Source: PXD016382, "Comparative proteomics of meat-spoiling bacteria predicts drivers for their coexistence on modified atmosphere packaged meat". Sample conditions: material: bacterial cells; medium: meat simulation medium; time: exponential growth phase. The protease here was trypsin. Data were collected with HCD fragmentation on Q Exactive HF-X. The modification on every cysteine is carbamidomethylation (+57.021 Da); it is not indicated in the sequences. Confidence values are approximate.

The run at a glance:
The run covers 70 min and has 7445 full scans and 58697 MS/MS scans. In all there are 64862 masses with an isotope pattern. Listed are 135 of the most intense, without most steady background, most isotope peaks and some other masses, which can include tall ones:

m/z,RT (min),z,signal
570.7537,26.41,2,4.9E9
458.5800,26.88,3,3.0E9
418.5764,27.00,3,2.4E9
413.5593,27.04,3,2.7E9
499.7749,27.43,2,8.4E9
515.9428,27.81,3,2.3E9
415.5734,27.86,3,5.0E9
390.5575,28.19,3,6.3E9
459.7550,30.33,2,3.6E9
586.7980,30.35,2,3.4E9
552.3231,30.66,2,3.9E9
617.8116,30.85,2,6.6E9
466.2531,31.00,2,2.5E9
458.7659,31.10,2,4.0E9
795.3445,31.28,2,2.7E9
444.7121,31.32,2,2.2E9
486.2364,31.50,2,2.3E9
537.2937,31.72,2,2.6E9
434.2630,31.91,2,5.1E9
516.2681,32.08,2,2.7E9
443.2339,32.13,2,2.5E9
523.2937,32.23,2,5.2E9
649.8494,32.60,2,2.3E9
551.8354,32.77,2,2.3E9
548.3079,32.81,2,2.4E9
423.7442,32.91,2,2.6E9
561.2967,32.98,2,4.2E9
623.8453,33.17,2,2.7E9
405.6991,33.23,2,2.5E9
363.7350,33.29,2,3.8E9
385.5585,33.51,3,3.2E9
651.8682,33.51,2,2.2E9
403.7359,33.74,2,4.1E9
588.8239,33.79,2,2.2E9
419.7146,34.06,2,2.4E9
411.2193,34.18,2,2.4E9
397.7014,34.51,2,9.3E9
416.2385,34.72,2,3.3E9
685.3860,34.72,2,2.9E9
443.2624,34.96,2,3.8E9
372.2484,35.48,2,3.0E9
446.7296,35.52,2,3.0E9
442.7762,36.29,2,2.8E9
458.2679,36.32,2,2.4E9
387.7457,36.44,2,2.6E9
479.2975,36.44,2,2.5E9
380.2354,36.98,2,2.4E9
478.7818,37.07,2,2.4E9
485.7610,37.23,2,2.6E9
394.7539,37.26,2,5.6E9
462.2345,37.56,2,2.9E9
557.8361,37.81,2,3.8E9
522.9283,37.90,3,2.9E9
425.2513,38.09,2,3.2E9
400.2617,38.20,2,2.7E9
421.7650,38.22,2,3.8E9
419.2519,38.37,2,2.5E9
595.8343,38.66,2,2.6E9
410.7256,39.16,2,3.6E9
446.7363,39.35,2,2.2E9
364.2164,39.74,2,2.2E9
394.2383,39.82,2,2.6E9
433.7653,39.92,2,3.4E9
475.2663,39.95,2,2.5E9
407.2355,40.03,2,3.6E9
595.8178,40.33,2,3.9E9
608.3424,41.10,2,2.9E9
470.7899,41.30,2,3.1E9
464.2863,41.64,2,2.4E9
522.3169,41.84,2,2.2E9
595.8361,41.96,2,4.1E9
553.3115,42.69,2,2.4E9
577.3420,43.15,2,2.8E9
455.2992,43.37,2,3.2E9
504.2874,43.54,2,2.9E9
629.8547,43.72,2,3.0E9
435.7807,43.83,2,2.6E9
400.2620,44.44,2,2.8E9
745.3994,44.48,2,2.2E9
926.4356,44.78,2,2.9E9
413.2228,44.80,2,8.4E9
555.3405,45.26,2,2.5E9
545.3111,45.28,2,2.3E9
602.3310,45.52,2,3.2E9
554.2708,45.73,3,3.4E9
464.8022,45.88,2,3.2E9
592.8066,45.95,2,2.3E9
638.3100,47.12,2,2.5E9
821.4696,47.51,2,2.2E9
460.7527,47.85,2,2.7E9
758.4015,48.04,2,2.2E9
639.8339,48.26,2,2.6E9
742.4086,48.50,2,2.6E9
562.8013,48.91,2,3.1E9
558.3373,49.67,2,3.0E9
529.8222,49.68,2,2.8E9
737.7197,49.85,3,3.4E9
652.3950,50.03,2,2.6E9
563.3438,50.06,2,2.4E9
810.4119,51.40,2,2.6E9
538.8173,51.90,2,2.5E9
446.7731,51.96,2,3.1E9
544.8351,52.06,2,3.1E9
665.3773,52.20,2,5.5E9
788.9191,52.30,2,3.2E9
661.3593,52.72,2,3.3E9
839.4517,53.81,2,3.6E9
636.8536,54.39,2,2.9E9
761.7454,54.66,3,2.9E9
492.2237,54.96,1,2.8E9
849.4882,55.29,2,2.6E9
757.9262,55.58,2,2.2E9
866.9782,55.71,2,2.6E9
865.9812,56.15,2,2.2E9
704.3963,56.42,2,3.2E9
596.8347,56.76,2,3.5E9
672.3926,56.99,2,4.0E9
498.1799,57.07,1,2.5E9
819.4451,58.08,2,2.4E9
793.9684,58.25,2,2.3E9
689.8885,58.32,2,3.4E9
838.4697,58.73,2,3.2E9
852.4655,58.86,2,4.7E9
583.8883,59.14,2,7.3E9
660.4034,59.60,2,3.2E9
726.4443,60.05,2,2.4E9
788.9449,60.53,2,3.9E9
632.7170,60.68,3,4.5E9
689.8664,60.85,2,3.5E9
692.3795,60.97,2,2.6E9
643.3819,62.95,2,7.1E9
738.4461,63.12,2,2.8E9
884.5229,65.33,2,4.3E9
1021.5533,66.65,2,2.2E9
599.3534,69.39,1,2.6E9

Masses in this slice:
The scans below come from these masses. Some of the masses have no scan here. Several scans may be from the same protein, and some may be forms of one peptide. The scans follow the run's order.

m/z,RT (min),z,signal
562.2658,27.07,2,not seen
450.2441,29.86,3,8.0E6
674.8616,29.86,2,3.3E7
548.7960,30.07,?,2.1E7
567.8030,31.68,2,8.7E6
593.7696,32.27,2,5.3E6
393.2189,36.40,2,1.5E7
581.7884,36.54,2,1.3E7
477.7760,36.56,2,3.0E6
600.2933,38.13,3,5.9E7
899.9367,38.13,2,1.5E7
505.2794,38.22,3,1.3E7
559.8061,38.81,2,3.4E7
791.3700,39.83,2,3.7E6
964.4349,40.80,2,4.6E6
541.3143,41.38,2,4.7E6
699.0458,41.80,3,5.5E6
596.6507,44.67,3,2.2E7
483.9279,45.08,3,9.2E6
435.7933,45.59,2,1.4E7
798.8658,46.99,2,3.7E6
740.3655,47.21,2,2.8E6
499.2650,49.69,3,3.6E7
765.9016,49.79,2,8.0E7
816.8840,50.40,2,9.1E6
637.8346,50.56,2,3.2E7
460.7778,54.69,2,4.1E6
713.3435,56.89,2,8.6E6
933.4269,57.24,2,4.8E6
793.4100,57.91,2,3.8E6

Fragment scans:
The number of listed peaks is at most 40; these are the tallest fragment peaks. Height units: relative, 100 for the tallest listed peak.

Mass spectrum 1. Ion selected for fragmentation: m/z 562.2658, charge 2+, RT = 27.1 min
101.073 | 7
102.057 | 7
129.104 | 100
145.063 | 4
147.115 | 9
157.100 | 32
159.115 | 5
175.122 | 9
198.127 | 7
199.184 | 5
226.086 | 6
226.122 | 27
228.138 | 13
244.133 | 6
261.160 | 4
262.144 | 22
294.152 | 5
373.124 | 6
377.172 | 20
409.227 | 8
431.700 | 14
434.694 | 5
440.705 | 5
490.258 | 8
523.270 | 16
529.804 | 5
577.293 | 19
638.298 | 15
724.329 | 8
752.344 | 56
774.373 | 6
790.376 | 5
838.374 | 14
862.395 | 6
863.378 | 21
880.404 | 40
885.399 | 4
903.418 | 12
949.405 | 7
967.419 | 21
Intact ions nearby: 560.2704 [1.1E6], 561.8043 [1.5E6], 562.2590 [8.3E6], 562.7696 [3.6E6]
Peptide: GSVQNDNFSR (firm)
Peak identities: y(1) (175.122) | y(3) (409.227) | y(4) (523.270) | y(5) (638.298) | y(6) (752.344) | y(7) (880.404) | y(7)++ (440.705) | b(2) (145.063) | b(3) (244.133) | y(7)-H2O (862.395) | y(7)-NH3 (863.378) | y(7)-H2O++ (431.700) | b(3)-H2O (226.122) | Imm-Q (101.073)
Another precursor seems to contribute: GVENM[Oxidation]SIDDK [z=2] - y(1) (147.115) | b(2) (157.100) | y(2) (262.144) | y(3) (377.172) | y(4) (490.258) | y(5) (577.293) | y(6) (724.329) | y(7) (838.374) | y(8) (967.419)

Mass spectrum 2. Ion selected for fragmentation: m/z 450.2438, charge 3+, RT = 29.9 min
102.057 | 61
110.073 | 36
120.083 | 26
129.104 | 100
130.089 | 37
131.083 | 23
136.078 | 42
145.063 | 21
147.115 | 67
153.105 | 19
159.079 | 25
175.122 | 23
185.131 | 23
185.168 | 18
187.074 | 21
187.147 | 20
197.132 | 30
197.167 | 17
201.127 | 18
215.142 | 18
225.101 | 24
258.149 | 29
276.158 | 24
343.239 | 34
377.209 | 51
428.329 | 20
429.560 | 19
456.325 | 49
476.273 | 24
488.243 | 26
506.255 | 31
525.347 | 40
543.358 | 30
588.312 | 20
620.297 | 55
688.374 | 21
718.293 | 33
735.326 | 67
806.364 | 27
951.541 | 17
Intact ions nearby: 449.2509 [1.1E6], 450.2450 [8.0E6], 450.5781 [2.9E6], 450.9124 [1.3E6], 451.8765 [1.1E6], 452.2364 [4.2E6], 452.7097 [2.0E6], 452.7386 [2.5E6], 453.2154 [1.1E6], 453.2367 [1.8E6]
Peptide: KITLSADNETEK (firm)
Peak identities: y(1) (147.115) | y(2) (276.158) | y(3) (377.209) | y(4) (506.255) | y(5) (620.297) | y(6) (735.326) | y(7) (806.364) | b(3) (343.239) | b(4) (456.325) | b(5) (543.358) | y(1)-H2O (129.104) | y(1)-NH3 (130.089) | y(2)-H2O (258.149) | y(4)-H2O (488.243) | y(6)-NH3 (718.293) | b(5)-H2O (525.347) | a(4) (428.329) | int. SA-CO (131.083) | int. SA (159.079) | int. AD (187.074) | int. IT-CO (187.147) | int. IT-H2O (197.132) | int. LS (201.127) | int. IT (215.142) | Imm-E (102.057)

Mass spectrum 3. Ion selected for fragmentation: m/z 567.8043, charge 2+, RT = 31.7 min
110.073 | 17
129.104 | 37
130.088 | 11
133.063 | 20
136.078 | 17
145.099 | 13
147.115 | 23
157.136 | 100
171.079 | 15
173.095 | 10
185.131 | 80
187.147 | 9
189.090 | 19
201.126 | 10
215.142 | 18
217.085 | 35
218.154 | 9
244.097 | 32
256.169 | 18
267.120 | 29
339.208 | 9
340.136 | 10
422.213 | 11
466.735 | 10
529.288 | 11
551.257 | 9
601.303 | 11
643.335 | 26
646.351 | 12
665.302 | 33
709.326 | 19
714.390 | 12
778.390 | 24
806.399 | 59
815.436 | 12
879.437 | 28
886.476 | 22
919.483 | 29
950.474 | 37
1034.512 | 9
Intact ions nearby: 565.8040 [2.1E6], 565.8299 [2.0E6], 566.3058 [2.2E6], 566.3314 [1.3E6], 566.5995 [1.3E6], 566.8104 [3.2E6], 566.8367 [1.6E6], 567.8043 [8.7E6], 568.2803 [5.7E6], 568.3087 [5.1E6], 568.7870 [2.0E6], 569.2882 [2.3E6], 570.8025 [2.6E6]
Peptide: ALATLNEM[Oxidation]QK (firm)
Peak identities: y(1) (147.115) | y(3) (422.213) | y(4) (551.257) | y(5) (665.302) | y(6) (778.390) | y(7) (879.437) | y(8) (950.474) | b(2) (185.131) | b(3) (256.169) | y(1)-H2O (129.104) | y(1)-NH3 (130.088) | y(5)-CH4SO (601.303) | y(6)-CH4SO (714.390) | y(7)-CH4SO (815.436) | y(8)-CH4SO (886.476) | y(8)-H2O++ (466.735) | b(4)-H2O (339.208) | a(2) (157.136) | int. AT-CO (145.099) | int. AT (173.095) | int. TL-CO (187.147) | int. TL (215.142) | int. NE (244.097)

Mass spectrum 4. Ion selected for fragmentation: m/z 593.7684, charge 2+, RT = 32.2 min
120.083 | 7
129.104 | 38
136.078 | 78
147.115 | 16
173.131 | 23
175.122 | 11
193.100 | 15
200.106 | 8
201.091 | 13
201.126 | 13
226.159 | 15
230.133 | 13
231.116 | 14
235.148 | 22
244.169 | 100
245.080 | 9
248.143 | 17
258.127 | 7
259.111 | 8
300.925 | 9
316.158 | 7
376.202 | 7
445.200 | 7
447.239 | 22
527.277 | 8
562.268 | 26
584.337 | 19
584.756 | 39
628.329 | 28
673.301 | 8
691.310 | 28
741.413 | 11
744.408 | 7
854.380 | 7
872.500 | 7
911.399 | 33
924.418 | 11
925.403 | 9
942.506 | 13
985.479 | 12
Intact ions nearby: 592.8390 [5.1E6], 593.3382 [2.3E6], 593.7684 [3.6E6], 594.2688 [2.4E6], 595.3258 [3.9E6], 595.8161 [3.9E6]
Peptide: QFGYEDASNR (firm)
Peak identities: y(1) (175.122) | y(3) (376.202) | y(4) (447.239) | y(5) (562.268) | y(6) (691.310) | y(7) (854.380) | y(8) (911.399) | y(6)-H2O (673.301) | b(2)-H2O (258.127) | b(2)-NH3 (259.111) | a(2) (248.143) | Imm-F (120.083) | Imm-Y (136.078)

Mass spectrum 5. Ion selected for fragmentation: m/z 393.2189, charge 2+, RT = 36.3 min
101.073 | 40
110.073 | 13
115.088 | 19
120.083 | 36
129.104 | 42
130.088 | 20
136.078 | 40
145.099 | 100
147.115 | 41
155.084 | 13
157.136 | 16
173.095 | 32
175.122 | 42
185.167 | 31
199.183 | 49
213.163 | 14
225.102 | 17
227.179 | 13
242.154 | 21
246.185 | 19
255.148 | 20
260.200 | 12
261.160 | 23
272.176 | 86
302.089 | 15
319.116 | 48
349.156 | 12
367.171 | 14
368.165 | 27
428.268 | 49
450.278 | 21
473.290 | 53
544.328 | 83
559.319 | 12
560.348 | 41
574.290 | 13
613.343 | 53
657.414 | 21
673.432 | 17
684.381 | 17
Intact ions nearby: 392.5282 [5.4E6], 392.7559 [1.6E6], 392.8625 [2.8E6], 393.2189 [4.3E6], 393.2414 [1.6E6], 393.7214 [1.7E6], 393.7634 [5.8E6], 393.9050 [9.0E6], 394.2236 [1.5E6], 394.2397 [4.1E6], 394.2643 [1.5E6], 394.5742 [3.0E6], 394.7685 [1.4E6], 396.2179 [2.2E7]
Peptide: TAYGFVK (firm)
Peak identities: y(1) (147.115) | y(2) (246.185) | y(4) (450.278) | y(5) (613.343) | y(6) (684.381) | b(2) (173.095) | y(1)-H2O (129.104) | y(1)-NH3 (130.088) | b(2)-H2O (155.084) | a(2) (145.099) | int. YGF (368.165) | Imm-F (120.083) | Imm-Y (136.078)

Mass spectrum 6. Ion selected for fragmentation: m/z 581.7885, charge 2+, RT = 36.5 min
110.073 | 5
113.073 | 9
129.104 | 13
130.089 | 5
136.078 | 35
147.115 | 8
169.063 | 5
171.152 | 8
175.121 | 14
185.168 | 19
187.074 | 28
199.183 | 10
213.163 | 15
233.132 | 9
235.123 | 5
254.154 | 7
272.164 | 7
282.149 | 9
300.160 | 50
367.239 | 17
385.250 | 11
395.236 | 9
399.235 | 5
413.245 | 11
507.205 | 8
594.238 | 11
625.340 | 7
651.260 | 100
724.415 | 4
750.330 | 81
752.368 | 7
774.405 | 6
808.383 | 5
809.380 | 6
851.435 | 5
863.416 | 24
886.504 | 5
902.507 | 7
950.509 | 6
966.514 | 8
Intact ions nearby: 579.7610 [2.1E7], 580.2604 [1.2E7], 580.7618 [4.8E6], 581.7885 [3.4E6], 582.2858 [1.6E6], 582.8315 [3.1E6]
Peptide: EGLIVGSGCDR (firm)
Peak identities: y(1) (175.121) | y(4) (507.205) | y(5) (594.238) | y(6) (651.260) | y(7) (750.330) | y(8) (863.416) | b(2) (187.074) | b(3) (300.160) | b(4) (413.245) | b(2)-H2O (169.063) | b(3)-H2O (282.149) | b(4)-H2O (395.236) | a(3) (272.164) | a(4) (385.250) | int. IV-CO (185.168) | int. IV (213.163)

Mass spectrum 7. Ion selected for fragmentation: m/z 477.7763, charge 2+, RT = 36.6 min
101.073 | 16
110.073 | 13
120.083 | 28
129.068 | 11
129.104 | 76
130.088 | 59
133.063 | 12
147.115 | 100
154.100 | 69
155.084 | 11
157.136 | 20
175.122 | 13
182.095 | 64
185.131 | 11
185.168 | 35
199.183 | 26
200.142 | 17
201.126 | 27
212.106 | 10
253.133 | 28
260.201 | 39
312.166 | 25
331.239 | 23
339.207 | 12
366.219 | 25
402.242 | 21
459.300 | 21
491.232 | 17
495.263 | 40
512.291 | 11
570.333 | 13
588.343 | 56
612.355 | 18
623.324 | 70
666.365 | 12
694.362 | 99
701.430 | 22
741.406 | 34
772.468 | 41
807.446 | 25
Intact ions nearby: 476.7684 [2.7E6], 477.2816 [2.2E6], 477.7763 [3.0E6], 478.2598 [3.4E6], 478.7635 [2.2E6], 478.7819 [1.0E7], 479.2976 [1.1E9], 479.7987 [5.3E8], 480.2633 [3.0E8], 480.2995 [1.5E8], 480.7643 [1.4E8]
Peptide: [Gln->pyro-Glu]-QAALEQALK (good)
Peak identities: y(1) (147.115) | y(2) (260.201) | y(3) (331.239) | y(4) (459.300) | y(5) (588.343) | y(6) (701.430) | y(7) (772.468) | y(1)-H2O (129.104) | y(1)-NH3 (130.088) | y(5)-H2O (570.333) | a(2) (155.084) | Imm-Q (101.073)

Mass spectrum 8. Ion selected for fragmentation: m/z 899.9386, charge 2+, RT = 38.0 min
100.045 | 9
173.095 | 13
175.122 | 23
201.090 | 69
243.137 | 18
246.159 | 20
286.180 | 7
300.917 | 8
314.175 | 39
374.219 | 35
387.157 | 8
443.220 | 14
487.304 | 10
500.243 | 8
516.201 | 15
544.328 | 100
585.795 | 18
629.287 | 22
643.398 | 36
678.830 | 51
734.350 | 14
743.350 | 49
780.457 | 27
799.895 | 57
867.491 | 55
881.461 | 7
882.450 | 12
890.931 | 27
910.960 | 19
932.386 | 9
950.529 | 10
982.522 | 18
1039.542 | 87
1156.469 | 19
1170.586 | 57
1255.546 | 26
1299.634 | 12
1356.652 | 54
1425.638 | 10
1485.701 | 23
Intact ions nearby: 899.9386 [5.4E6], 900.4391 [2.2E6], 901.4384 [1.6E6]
Peptide: AEIEGEMGDSHVGLQAR (firm)
Peak identities: y(1) (175.122) | y(2) (246.159) | y(3) (374.219) | y(4) (487.304) | y(5) (544.328) | y(6) (643.398) | y(7) (780.457) | y(8) (867.491) | y(9) (982.522) | y(10) (1039.542) | y(11) (1170.586) | y(11)++ (585.795) | y(12) (1299.634) | y(13) (1356.652) | y(13)++ (678.830) | y(14) (1485.701) | y(14)++ (743.350) | y(15)++ (799.895) | b(2) (201.090) | b(3) (314.175) | b(4) (443.220) | b(5) (500.243) | b(6) (629.287) | b(9) (932.386) | b(11) (1156.469) | b(12) (1255.546) | y(14)-H2O++ (734.350) | a(2) (173.095) | a(3) (286.180) | p-H2O++ (890.931) | int. EI (243.137)

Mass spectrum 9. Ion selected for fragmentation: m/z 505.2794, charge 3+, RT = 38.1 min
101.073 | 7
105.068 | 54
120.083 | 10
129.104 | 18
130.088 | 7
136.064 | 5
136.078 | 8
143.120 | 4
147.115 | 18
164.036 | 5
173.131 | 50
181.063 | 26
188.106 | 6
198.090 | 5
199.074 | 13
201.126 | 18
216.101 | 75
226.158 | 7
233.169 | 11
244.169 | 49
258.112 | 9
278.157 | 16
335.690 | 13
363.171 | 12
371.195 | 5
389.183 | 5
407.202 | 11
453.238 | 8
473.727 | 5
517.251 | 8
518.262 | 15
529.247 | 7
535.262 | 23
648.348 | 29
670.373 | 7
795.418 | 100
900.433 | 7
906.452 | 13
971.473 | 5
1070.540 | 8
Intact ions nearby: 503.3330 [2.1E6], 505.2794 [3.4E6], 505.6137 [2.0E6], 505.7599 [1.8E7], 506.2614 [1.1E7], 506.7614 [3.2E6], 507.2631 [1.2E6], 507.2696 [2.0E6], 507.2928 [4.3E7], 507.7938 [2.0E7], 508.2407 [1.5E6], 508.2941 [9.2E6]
Peptide: TVVATGNVHYLDPK (tentative)
Peak identities: y(1) (147.115) | y(2) (244.169) | b(2) (201.126) | y(1)-NH3 (130.088) | y(12)-H2O++ (648.348) | a(2) (173.131) | Imm-Y (136.078)

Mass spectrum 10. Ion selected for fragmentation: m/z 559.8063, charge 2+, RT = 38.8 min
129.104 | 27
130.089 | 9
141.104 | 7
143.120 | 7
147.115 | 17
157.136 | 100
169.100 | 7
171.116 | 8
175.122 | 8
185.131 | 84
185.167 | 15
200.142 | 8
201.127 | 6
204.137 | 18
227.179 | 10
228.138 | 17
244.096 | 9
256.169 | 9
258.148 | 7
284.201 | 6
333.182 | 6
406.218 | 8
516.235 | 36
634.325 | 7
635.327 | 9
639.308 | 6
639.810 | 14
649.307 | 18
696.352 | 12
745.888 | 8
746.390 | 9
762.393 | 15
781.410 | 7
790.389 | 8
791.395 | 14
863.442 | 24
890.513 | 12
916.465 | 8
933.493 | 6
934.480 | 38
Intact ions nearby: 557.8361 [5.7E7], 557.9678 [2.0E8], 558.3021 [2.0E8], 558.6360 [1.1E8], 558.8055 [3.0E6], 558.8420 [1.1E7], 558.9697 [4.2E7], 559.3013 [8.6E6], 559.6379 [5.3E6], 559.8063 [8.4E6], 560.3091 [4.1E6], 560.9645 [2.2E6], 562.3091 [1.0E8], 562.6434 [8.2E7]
Relative to scan 3, this peptide measures about 16.00 Da lighter. The peaks in common include that scan's b(2), b(3) and y(1). Shifted by that mass: that scan's y(3) to 406.218, y(5) to 649.307, y(6) to 762.393, y(7) to 863.442, y(8) to 934.480.
Peptide: ALATLNEMQK (firm)
Peak identities: y(1) (147.115) | y(3) (406.218) | y(5) (649.307) | y(6) (762.393) | y(7) (863.442) | y(8) (934.480) | b(2) (185.131) | b(3) (256.169) | y(1)-H2O (129.104) | y(1)-NH3 (130.089) | y(2)-NH3 (258.148) | y(8)-H2O (916.465) | a(2) (157.136) | int. LN-CO (200.142) | int. LN (228.138) | int. NE (244.096)

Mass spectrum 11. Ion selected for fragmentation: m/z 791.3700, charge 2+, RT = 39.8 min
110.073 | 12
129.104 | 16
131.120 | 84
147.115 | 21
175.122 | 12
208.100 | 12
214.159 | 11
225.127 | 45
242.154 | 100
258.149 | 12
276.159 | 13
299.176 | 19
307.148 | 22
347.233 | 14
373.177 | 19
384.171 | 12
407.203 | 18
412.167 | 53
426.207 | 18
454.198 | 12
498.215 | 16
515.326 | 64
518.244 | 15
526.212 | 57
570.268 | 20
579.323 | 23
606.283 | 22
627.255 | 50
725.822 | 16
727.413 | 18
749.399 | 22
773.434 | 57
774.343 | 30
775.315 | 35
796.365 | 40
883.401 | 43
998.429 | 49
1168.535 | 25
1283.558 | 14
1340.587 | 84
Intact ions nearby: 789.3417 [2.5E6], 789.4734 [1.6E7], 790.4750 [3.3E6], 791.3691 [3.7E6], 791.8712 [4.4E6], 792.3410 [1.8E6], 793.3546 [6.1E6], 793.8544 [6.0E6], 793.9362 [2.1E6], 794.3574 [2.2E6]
Peptide: LQGN[Deamidated]GIDSPEYMEK (firm)
Peak identities: y(1) (147.115) | y(2) (276.159) | y(3) (407.203) | y(4) (570.268) | y(6) (796.365) | y(7) (883.401) | y(8) (998.429) | y(10) (1168.535) | y(11) (1283.558) | y(12) (1340.587) | b(2) (242.154) | b(3) (299.176) | y(1)-H2O (129.104) | y(2)-H2O (258.149) | y(13)-H2O++ (725.822) | b(2)-NH3 (225.127) | b(5)-NH3 (454.198) | a(2) (214.159) | int. GIDS (373.177)

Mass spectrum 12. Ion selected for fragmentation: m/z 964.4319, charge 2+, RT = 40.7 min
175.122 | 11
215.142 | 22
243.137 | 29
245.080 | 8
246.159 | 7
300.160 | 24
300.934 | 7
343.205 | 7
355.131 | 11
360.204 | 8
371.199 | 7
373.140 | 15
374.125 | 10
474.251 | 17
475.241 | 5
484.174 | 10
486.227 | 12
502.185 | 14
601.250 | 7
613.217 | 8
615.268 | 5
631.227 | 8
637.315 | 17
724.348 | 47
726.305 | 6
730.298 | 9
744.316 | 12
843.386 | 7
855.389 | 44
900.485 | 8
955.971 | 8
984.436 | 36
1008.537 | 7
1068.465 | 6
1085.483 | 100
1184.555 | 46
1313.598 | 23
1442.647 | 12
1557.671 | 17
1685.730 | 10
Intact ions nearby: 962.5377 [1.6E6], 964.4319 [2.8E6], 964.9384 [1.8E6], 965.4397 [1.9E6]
Peptide: IEGADEEVTEMSYNNAR (firm)
Peak identities: y(1) (175.122) | y(2) (246.159) | y(3) (360.204) | y(4) (474.251) | y(5) (637.315) | y(6) (724.348) | y(7) (855.389) | y(8) (984.436) | y(9) (1085.483) | y(10) (1184.555) | y(11) (1313.598) | y(12) (1442.647) | y(13) (1557.671) | y(15) (1685.730) | b(2) (243.137) | b(3) (300.160) | b(4) (371.199) | b(5) (486.227) | b(6) (615.268) | b(7) (744.316) | b(8) (843.386) | y(9)-NH3 (1068.465) | b(7)-H2O (726.305) | a(2) (215.142) | a(4) (343.205) | int. DE (245.080) | int. EGAD (373.140) | int. DEE (374.125)

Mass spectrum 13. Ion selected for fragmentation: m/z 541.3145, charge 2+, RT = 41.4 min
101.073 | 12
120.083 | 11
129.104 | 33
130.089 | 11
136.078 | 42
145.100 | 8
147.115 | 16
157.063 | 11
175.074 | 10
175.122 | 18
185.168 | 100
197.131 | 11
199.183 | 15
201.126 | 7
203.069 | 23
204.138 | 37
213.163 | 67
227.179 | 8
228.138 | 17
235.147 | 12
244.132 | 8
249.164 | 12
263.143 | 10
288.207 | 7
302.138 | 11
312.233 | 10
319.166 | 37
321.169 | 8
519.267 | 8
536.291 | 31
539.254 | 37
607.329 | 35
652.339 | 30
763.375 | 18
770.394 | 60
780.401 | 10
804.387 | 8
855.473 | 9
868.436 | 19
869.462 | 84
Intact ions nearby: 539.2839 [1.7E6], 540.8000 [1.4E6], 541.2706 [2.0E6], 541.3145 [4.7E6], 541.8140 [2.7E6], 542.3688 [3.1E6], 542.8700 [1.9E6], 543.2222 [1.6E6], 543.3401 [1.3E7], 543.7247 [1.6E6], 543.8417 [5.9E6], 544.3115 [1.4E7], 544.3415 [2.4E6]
Peptide: VIVYAPTYR (firm)
Peak identities: y(1) (175.122) | y(4) (536.291) | y(5) (607.329) | y(6) (770.394) | y(7) (869.462) | b(2) (213.163) | b(3) (312.233) | y(4)-NH3 (519.267) | a(2) (185.168) | int. VY-CO (235.147) | int. VY (263.143) | Imm-Y (136.078)

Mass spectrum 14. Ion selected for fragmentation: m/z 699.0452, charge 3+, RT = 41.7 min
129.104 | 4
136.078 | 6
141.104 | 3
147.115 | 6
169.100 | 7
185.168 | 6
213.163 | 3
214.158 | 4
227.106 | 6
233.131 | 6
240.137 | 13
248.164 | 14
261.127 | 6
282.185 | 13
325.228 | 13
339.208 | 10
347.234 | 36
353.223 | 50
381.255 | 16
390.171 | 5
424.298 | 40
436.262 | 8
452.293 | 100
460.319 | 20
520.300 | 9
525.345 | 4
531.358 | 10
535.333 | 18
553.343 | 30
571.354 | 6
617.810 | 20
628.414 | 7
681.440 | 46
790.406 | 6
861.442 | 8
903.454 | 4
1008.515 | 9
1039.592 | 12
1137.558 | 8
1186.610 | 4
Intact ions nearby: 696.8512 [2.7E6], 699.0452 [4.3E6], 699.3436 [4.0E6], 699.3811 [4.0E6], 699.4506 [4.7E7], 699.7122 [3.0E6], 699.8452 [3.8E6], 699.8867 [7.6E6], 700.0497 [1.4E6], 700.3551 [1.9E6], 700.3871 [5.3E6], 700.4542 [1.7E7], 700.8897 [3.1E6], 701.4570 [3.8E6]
Peptide: QLAEEDGVTLPAAAEKPVEK (tentative)
Peak identities: y(1) (147.115) | y(10) (1039.592) | y(10)++ (520.300) | a(2) (214.158)

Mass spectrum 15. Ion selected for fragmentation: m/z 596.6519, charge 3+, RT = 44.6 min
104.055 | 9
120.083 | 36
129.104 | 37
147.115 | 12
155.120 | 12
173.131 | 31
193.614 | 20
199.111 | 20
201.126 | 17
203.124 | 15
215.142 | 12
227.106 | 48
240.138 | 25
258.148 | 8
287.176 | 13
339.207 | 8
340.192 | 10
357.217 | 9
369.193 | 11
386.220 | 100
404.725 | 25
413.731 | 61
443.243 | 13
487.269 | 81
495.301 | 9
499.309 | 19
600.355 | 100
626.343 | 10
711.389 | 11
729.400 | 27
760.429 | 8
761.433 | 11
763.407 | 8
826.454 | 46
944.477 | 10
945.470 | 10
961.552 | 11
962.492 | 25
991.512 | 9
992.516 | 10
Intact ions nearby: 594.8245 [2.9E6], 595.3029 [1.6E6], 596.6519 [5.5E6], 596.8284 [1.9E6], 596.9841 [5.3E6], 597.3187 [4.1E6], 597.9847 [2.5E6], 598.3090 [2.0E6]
Peptide: EKVGVMFGNPEITPGGR (good)
Peak identities: y(4) (386.220) | y(4)++ (193.614) | y(5) (487.269) | y(6) (600.355) | y(7) (729.400) | y(8) (826.454) | y(8)++ (413.731) | b(2) (258.148) | b(3) (357.217) | b(9) (962.492) | y(4)-NH3 (369.193) | y(7)-H2O (711.389) | y(8)-H2O++ (404.725) | b(2)-H2O (240.138) | b(3)-H2O (339.207) | b(3)-NH3 (340.192) | b(4)-NH3++ (199.111) | b(5)-H2O (495.301) | b(6)-H2O (626.343) | b(9)-H2O (944.477) | b(9)-NH3 (945.470) | int. IT (215.142) | int. PE (227.106) | Imm-M (104.055) | Imm-F (120.083)

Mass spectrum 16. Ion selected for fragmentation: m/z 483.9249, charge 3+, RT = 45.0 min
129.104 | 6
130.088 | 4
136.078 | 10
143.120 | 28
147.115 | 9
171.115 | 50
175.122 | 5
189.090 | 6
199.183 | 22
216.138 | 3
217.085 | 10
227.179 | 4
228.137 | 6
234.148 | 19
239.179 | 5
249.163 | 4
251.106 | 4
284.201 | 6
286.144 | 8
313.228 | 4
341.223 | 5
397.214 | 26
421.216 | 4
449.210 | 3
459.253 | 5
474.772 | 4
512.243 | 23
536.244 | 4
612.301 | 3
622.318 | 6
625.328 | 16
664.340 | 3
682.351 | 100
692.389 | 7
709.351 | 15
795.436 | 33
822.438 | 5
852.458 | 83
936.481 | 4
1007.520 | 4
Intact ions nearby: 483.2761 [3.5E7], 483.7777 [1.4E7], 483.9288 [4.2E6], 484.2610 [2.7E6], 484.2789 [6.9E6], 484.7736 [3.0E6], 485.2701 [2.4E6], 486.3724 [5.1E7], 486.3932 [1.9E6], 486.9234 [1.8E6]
Peptide: LISEANLSYFHR (good)
Peak identities: y(1) (175.122) | y(3) (459.253) | y(4) (622.318) | y(5) (709.351) | y(6) (822.438) | y(7) (936.481) | y(8) (1007.520) | y(10)++ (612.301) | b(2) (227.179) | a(2) (199.183) | Imm-Y (136.078)
Another precursor seems to contribute: LGLGLDYSK [z=2] - y(1) (147.115) | b(2) (171.115) | y(2) (234.148) | b(3) (284.201) | b(4) (341.223) | y(3) (397.214) | y(4) (512.243) | y(5) (625.328) | y(6) (682.351) | y(7) (795.436) | y(8) (852.458)

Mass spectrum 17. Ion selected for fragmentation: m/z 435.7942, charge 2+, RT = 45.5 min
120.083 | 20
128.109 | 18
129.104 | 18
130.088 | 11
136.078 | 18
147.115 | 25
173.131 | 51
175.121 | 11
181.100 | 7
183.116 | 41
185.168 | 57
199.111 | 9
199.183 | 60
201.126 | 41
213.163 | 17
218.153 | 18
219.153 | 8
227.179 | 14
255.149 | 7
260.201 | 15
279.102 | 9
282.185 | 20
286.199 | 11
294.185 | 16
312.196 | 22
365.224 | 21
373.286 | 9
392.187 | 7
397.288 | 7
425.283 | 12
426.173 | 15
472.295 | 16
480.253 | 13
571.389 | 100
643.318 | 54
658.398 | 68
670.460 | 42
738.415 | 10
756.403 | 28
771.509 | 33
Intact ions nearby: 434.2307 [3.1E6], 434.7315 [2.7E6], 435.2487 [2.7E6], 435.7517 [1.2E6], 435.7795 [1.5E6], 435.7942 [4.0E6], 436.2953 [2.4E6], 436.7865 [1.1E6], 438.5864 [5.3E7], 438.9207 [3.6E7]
Peptide: VTVPTIIK (firm)
Peak identities: y(1) (147.115) | y(2) (260.201) | y(3) (373.286) | y(5) (571.389) | y(5)++ (286.199) | y(6) (670.460) | y(7) (771.509) | b(2) (201.126) | y(1)-H2O (129.104) | y(1)-NH3 (130.088) | b(2)-H2O (183.116) | b(3)-H2O (282.185) | a(2) (173.131) | int. PT-H2O (181.100) | int. PT (199.111) | int. II-CO (199.183) | int. II (227.179) | int. PTI-H2O (294.185) | int. PTI (312.196) | int. PTII (425.283)

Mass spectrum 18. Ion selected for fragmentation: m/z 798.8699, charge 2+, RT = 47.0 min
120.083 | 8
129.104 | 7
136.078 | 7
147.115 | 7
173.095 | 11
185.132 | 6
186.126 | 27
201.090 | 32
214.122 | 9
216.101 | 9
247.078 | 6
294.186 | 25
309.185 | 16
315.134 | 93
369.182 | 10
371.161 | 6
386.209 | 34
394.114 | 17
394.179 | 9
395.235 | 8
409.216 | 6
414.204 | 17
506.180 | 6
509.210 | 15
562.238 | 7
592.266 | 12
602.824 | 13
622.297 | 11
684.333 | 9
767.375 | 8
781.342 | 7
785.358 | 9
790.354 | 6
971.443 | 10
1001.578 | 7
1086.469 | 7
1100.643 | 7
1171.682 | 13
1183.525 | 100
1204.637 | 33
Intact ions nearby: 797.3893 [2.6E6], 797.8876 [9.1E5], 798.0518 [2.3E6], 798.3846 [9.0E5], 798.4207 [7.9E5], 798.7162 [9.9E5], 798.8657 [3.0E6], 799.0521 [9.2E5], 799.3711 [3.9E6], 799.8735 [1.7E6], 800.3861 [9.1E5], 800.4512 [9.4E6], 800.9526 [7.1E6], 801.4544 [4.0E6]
Peptide: AENVPDWYIDSCK (good)
Peak identities: y(1) (147.115) | y(3) (394.179) | y(4) (509.210) | y(5) (622.297) | y(6) (785.358) | y(7) (971.443) | y(8) (1086.469) | y(9) (1183.525) | y(9)++ (592.266) | b(2) (201.090) | b(3) (315.134) | b(4) (414.204) | y(1)-H2O (129.104) | a(2) (173.095) | a(4) (386.209) | p-NH3++ (790.354) | int. NV-CO (186.126) | int. NV (214.122) | int. PDWY (562.238) | Imm-Y (136.078)

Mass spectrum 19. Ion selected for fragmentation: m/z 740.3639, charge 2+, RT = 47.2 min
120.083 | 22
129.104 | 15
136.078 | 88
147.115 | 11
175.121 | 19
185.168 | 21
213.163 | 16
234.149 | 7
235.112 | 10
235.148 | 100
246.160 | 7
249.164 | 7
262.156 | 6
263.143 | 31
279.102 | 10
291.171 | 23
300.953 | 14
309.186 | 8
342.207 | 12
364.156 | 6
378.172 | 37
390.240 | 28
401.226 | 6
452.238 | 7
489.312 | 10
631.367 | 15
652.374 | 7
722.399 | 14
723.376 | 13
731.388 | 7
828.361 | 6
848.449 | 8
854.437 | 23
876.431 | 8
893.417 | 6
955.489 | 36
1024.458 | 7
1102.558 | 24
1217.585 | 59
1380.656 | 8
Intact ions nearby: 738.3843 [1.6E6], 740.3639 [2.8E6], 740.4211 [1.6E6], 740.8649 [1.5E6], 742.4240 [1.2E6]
Peptide: VYDFTDSYVVGSK (firm)
Peak identities: y(1) (147.115) | y(2) (234.149) | y(3) (291.171) | y(4) (390.240) | y(5) (489.312) | y(6) (652.374) | y(8) (854.437) | y(9) (955.489) | y(10) (1102.558) | y(11) (1217.585) | y(12) (1380.656) | b(2) (263.143) | b(3) (378.172) | b(7) (828.361) | y(1)-H2O (129.104) | a(2) (235.148) | int. YD (279.102) | int. DFT (364.156) | Imm-F (120.083) | Imm-Y (136.078)

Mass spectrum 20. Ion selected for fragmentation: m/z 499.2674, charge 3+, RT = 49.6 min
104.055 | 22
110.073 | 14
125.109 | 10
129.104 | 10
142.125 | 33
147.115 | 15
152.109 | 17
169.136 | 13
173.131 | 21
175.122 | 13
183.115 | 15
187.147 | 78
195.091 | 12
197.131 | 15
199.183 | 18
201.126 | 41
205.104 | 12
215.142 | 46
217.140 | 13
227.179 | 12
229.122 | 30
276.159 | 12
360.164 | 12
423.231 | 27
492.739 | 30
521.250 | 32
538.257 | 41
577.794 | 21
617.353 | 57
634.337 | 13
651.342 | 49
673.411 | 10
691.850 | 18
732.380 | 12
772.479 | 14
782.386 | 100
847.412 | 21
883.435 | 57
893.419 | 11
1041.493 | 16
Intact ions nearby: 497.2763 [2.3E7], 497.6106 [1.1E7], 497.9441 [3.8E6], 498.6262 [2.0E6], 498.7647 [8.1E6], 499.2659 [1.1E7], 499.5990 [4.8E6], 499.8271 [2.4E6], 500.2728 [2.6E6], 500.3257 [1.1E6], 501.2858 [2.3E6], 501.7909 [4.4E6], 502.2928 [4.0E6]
Peptide: LDILGHDDPTMIR (firm)
Peak identities: y(1) (175.122) | y(5) (617.353) | y(6) (732.380) | y(7) (847.412) | y(8)++ (492.739) | y(9) (1041.493) | y(9)++ (521.250) | y(10)++ (577.794) | y(11)++ (634.337) | y(12)++ (691.850) | b(2) (229.122) | a(2) (201.126) | Imm-M (104.055) | Imm-H (110.073)

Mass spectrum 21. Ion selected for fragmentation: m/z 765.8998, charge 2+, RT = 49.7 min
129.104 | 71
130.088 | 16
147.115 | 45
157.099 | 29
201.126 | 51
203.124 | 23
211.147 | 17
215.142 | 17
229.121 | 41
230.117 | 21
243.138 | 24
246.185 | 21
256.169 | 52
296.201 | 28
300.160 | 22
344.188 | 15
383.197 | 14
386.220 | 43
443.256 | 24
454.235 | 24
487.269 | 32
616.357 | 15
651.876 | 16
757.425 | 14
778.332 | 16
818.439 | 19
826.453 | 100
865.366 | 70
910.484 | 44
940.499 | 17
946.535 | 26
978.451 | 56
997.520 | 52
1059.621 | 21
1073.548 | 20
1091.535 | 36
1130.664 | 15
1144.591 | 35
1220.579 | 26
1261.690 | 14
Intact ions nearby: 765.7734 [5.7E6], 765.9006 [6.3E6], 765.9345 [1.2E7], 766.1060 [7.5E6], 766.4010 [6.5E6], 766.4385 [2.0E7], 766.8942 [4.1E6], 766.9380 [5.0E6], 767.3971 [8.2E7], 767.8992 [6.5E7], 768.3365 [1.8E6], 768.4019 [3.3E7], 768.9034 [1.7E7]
Relative to scan 15, this peptide measures about 257.15 Da lighter. Recurring here: that scan's y(4), y(5) and y(8).
Peptide: VGVMFGNPEITPGGR (firm)
Peak identities: y(4) (386.220) | y(5) (487.269) | y(8) (826.453) | y(9) (940.499) | y(10) (997.520) | y(11) (1144.591) | b(2) (157.099) | b(3) (256.169) | a(2) (129.104) | int. EIT (344.188) | int. NPEI (454.235)
Another precursor seems to contribute: DLATALKENSELVK [z=2] - y(1) (147.115) | b(2) (229.121) | y(2) (246.185) | b(3) (300.160) | y(7) (818.439) | y(8) (946.535) | y(9) (1059.621) | y(10) (1130.664)

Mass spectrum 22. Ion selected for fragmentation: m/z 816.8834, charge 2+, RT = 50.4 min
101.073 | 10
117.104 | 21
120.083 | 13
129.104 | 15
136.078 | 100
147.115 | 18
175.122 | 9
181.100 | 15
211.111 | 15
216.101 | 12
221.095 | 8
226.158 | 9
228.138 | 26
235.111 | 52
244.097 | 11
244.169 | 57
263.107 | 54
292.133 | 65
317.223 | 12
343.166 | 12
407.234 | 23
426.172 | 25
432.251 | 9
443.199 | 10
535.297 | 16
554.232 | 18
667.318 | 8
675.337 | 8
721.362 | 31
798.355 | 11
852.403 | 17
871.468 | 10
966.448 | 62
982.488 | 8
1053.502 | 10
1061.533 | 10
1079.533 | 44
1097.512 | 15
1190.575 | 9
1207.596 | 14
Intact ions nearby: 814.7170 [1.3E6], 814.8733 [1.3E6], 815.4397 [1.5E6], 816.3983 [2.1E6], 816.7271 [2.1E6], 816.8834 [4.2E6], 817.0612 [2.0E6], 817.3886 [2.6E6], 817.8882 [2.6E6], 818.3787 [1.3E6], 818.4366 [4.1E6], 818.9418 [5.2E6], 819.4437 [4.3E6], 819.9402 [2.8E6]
Peptide: DFYQINMGEGAYPK (firm)
Peak identities: y(1) (147.115) | y(2) (244.169) | y(3) (407.234) | y(5) (535.297) | y(7) (721.362) | y(8) (852.403) | y(9) (966.448) | y(10) (1079.533) | y(11) (1207.596) | b(2) (263.107) | b(3) (426.172) | b(4) (554.232) | b(5) (667.318) | y(1)-H2O (129.104) | y(2)-H2O (226.158) | y(10)-H2O (1061.533) | y(11)-NH3 (1190.575) | a(2) (235.111) | int. IN (228.138) | int. GEG (244.097) | int. YQ (292.133) | Imm-Q (101.073) | Imm-F (120.083) | Imm-Y (136.078)

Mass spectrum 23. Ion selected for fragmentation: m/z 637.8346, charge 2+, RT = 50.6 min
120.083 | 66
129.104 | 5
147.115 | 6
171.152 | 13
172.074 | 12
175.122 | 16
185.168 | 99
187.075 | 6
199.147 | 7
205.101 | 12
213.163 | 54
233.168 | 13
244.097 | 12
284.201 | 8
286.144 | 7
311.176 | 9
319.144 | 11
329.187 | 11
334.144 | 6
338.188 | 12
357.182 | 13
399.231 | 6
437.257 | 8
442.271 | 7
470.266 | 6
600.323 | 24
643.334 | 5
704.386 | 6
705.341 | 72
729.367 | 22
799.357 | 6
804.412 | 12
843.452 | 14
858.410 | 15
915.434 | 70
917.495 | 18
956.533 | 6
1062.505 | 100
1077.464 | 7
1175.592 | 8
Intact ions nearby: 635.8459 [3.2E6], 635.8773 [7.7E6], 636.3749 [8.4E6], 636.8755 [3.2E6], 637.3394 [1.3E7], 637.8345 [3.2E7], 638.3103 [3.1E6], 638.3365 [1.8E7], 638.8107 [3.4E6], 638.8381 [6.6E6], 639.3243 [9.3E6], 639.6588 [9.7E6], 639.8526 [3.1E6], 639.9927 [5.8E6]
Peptide: VLFGEEYVYR (firm)
Peak identities: y(1) (175.122) | y(2) (338.188) | y(3) (437.257) | y(4) (600.323) | y(5) (729.367) | y(6) (858.410) | y(7) (915.434) | y(8) (1062.505) | y(9) (1175.592) | b(2) (213.163) | a(2) (185.168) | int. FG (205.101) | int. FGE (334.144) | Imm-F (120.083)
Another precursor seems to contribute: ADGILVPGGFGDR [z=2] - b(2) (187.075) | b(3) (244.097) | b(4) (357.182) | b(5) (470.266) | y(7) (705.341) | y(8) (804.412) | y(9) (917.495)

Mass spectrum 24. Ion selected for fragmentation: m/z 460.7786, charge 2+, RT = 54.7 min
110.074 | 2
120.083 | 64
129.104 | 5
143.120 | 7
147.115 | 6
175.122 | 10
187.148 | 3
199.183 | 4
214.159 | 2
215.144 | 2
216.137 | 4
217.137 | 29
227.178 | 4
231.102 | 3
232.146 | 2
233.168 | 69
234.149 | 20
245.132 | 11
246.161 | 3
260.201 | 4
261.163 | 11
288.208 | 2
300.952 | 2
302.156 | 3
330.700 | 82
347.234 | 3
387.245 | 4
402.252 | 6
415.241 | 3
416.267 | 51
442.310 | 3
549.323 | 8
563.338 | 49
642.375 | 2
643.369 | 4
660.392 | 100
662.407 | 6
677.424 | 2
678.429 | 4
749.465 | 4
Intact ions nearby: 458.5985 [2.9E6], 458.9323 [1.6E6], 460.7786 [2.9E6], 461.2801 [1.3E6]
Peptide: FLPFGIAR (good)
Peak identities: y(1) (175.122) | y(2) (246.161) | y(4) (416.267) | y(5) (563.338) | y(6) (660.392) | y(6)++ (330.700) | y(7)++ (387.245) | b(2) (261.163) | y(6)-NH3 (643.369) | a(2) (233.168) | int. PF-CO (217.137) | int. PF (245.132) | int. PFG (302.156) | int. LPFG (415.241) | Imm-F (120.083)

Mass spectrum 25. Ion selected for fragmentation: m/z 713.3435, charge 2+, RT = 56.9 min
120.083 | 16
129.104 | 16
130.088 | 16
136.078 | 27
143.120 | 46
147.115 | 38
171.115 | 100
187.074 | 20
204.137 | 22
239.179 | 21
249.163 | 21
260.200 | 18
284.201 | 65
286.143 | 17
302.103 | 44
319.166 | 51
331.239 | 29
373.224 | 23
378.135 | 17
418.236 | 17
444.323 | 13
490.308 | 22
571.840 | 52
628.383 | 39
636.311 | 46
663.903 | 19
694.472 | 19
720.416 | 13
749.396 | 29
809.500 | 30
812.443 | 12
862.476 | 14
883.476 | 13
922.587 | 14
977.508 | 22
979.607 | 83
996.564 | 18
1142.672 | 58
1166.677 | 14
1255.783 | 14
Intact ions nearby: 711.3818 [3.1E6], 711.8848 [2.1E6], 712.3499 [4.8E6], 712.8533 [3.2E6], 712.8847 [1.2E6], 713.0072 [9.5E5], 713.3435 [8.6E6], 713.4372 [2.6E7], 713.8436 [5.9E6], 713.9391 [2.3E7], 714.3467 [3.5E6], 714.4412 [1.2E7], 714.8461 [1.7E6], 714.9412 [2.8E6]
Peptide: ADDFDLISMVN[Deamidated]GK (firm)
Peak identities: y(1) (147.115) | y(2) (204.137) | y(3) (319.166) | y(4) (418.236) | y(6) (636.311) | y(7) (749.396) | y(8) (862.476) | y(9) (977.508) | b(2) (187.074) | b(3) (302.103) | y(1)-H2O (129.104) | y(1)-NH3 (130.088) | int. DDF (378.135) | Imm-F (120.083)

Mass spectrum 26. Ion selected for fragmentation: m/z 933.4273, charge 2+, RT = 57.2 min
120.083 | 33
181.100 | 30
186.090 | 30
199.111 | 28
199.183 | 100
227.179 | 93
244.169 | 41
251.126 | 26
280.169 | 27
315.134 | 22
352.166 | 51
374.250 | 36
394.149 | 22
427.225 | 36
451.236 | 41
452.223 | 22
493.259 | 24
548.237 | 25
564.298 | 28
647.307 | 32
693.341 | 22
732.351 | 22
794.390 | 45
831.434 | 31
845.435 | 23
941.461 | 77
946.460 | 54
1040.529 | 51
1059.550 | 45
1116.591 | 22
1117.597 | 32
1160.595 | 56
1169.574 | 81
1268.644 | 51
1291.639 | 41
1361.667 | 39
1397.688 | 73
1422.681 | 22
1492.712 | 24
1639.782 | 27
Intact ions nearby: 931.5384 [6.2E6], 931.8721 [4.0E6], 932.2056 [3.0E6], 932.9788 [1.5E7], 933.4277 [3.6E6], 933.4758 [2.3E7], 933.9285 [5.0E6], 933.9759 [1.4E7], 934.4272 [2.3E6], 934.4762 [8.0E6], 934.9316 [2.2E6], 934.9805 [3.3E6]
Peptide: ANEEMMTLDAIVDEER (firm)
Peak identities: y(4) (548.237) | y(5) (647.307) | y(7) (831.434) | y(8) (946.460) | y(9) (1059.550) | y(10) (1160.595) | y(11) (1291.639) | y(12) (1422.681) | b(2) (186.090) | b(3) (315.134)
Another precursor seems to contribute: GNPTVEVEVFTEAGGFGR [z=2] - y(5) (493.259) | y(6) (564.298) | y(7) (693.341) | y(8) (794.390) | y(9) (941.461) | y(10) (1040.529) | y(11) (1169.574) | y(12) (1268.644) | y(13) (1397.688)

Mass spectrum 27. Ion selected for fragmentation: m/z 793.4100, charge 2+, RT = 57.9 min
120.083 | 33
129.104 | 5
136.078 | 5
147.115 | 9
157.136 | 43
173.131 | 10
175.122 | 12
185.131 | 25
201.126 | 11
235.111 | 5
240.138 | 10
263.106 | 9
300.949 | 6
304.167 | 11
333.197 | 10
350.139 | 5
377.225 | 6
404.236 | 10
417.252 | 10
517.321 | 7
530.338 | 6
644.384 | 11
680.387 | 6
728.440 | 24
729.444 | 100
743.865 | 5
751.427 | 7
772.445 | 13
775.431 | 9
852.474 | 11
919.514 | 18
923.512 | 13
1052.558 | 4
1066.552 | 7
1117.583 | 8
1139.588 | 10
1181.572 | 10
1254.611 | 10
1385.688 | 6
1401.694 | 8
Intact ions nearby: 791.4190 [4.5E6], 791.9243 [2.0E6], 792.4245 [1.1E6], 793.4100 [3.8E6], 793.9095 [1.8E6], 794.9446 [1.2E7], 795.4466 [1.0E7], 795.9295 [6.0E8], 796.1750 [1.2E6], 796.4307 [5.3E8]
Peptide: AIFDSEATAYLAWK (firm)
Peak identities: y(1) (147.115) | y(2) (333.197) | y(3) (404.236) | y(4) (517.321) | y(5) (680.387) | y(6) (751.427) | y(7) (852.474) | y(8) (923.512) | y(9) (1052.558) | y(10) (1139.588) | y(11) (1254.611) | y(12) (1401.694) | b(2) (185.131) | y(1)-H2O (129.104) | a(2) (157.136) | int. AY (235.111) | int. FD (263.106) | int. FDS (350.139) | Imm-F (120.083) | Imm-Y (136.078)

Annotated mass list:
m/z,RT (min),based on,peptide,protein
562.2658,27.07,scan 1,GSVQNDNFSR,polC
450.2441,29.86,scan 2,KITLSADNETEK,polC
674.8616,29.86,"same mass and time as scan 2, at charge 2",KITLSADNETEK,polC
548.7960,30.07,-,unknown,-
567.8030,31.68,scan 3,ALATLNEM[Oxidation]QK,polC
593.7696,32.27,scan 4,QFGYEDASNR,CDP-glycerol--glycerophosphate glycerophosphotransferase (A0A1D2LZD3)
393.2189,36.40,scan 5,TAYGFVK,polC
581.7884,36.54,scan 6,EGLIVGSGCDR,polC
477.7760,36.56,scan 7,[Gln->pyro-Glu]-QAALEQALK,recA
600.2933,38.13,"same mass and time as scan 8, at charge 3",AEIEGEMGDSHVGLQAR,recA
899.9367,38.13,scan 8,AEIEGEMGDSHVGLQAR,recA
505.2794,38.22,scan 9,TVVATGNVHYLDPK (uncertain),"polC, if the peptide is right"
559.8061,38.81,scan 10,ALATLNEMQK,polC
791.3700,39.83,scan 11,LQGN[Deamidated]GIDSPEYMEK,Uncharacterized protein (A0A1D2KYD2)
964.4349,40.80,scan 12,IEGADEEVTEMSYNNAR,polC
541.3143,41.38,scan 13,VIVYAPTYR,CDP-glycerol--glycerophosphate glycerophosphotransferase (A0A1D2LZD3)
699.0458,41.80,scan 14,QLAEEDGVTLPAAAEKPVEK (uncertain),"Uncharacterized protein (A0A1D2KYD2), if the peptide is right"
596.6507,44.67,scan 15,EKVGVMFGNPEITPGGR,recA
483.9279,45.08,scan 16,LISEANLSYFHR,polC
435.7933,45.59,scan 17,VTVPTIIK,Uncharacterized protein (A0A1D2KYD2)
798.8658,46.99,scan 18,AENVPDWYIDSCK,polC
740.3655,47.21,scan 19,VYDFTDSYVVGSK,CDP-glycerol--glycerophosphate glycerophosphotransferase (A0A1D2LZD3)
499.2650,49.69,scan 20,LDILGHDDPTMIR,polC
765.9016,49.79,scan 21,VGVMFGNPEITPGGR,recA
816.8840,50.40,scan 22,DFYQINMGEGAYPK,Uncharacterized protein (A0A1D2KYD2)
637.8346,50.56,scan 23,VLFGEEYVYR,polC
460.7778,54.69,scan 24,FLPFGIAR,CDP-glycerol--glycerophosphate glycerophosphotransferase (A0A1D2LZD3)
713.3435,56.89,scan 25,ADDFDLISMVN[Deamidated]GK,polC
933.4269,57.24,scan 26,ANEEMMTLDAIVDEER,polC
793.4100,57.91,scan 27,AIFDSEATAYLAWK,polC

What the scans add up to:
- Scans 1, 2, 3, 5, 6, 10, 12, 16, 18, 20, 23, 25, 26 and 27: 13 peptides of DNA polymerase III PolC-type (polC, A0A1D2JQL0). These scans cover residues 127-138, 192-201, 225-240, 302-311, 568-581, 632-643, 657-667, 821-837, 987-996, 1007-1013, 1092-1104, 1248-1260 and 1301-1313 of its 1439 residues. Scan 9 may belong here too.
- Scans 4, 13, 19 and 24: 4 peptides of CDP-glycerol--glycerophosphate glycerophosphotransferase (CNY62_01040, A0A1D2LZD3). These scans cover residues 126-135, 148-160, 177-184 and 213-221 of its 377 residues.
- Scans 7, 8, 15 and 21: 4 peptides of Protein RecA (recA, A0A1D2LR48). These scans cover residues 5-13, 151-167 and 195-211 of its 350 residues.
- Scans 11, 17 and 22: 3 peptides of Uncharacterized protein (CNY62_08835, A0A1D2KYD2). These scans cover residues 270-283, 363-376 and 456-463 of its 489 residues. Scan 14 may belong here too.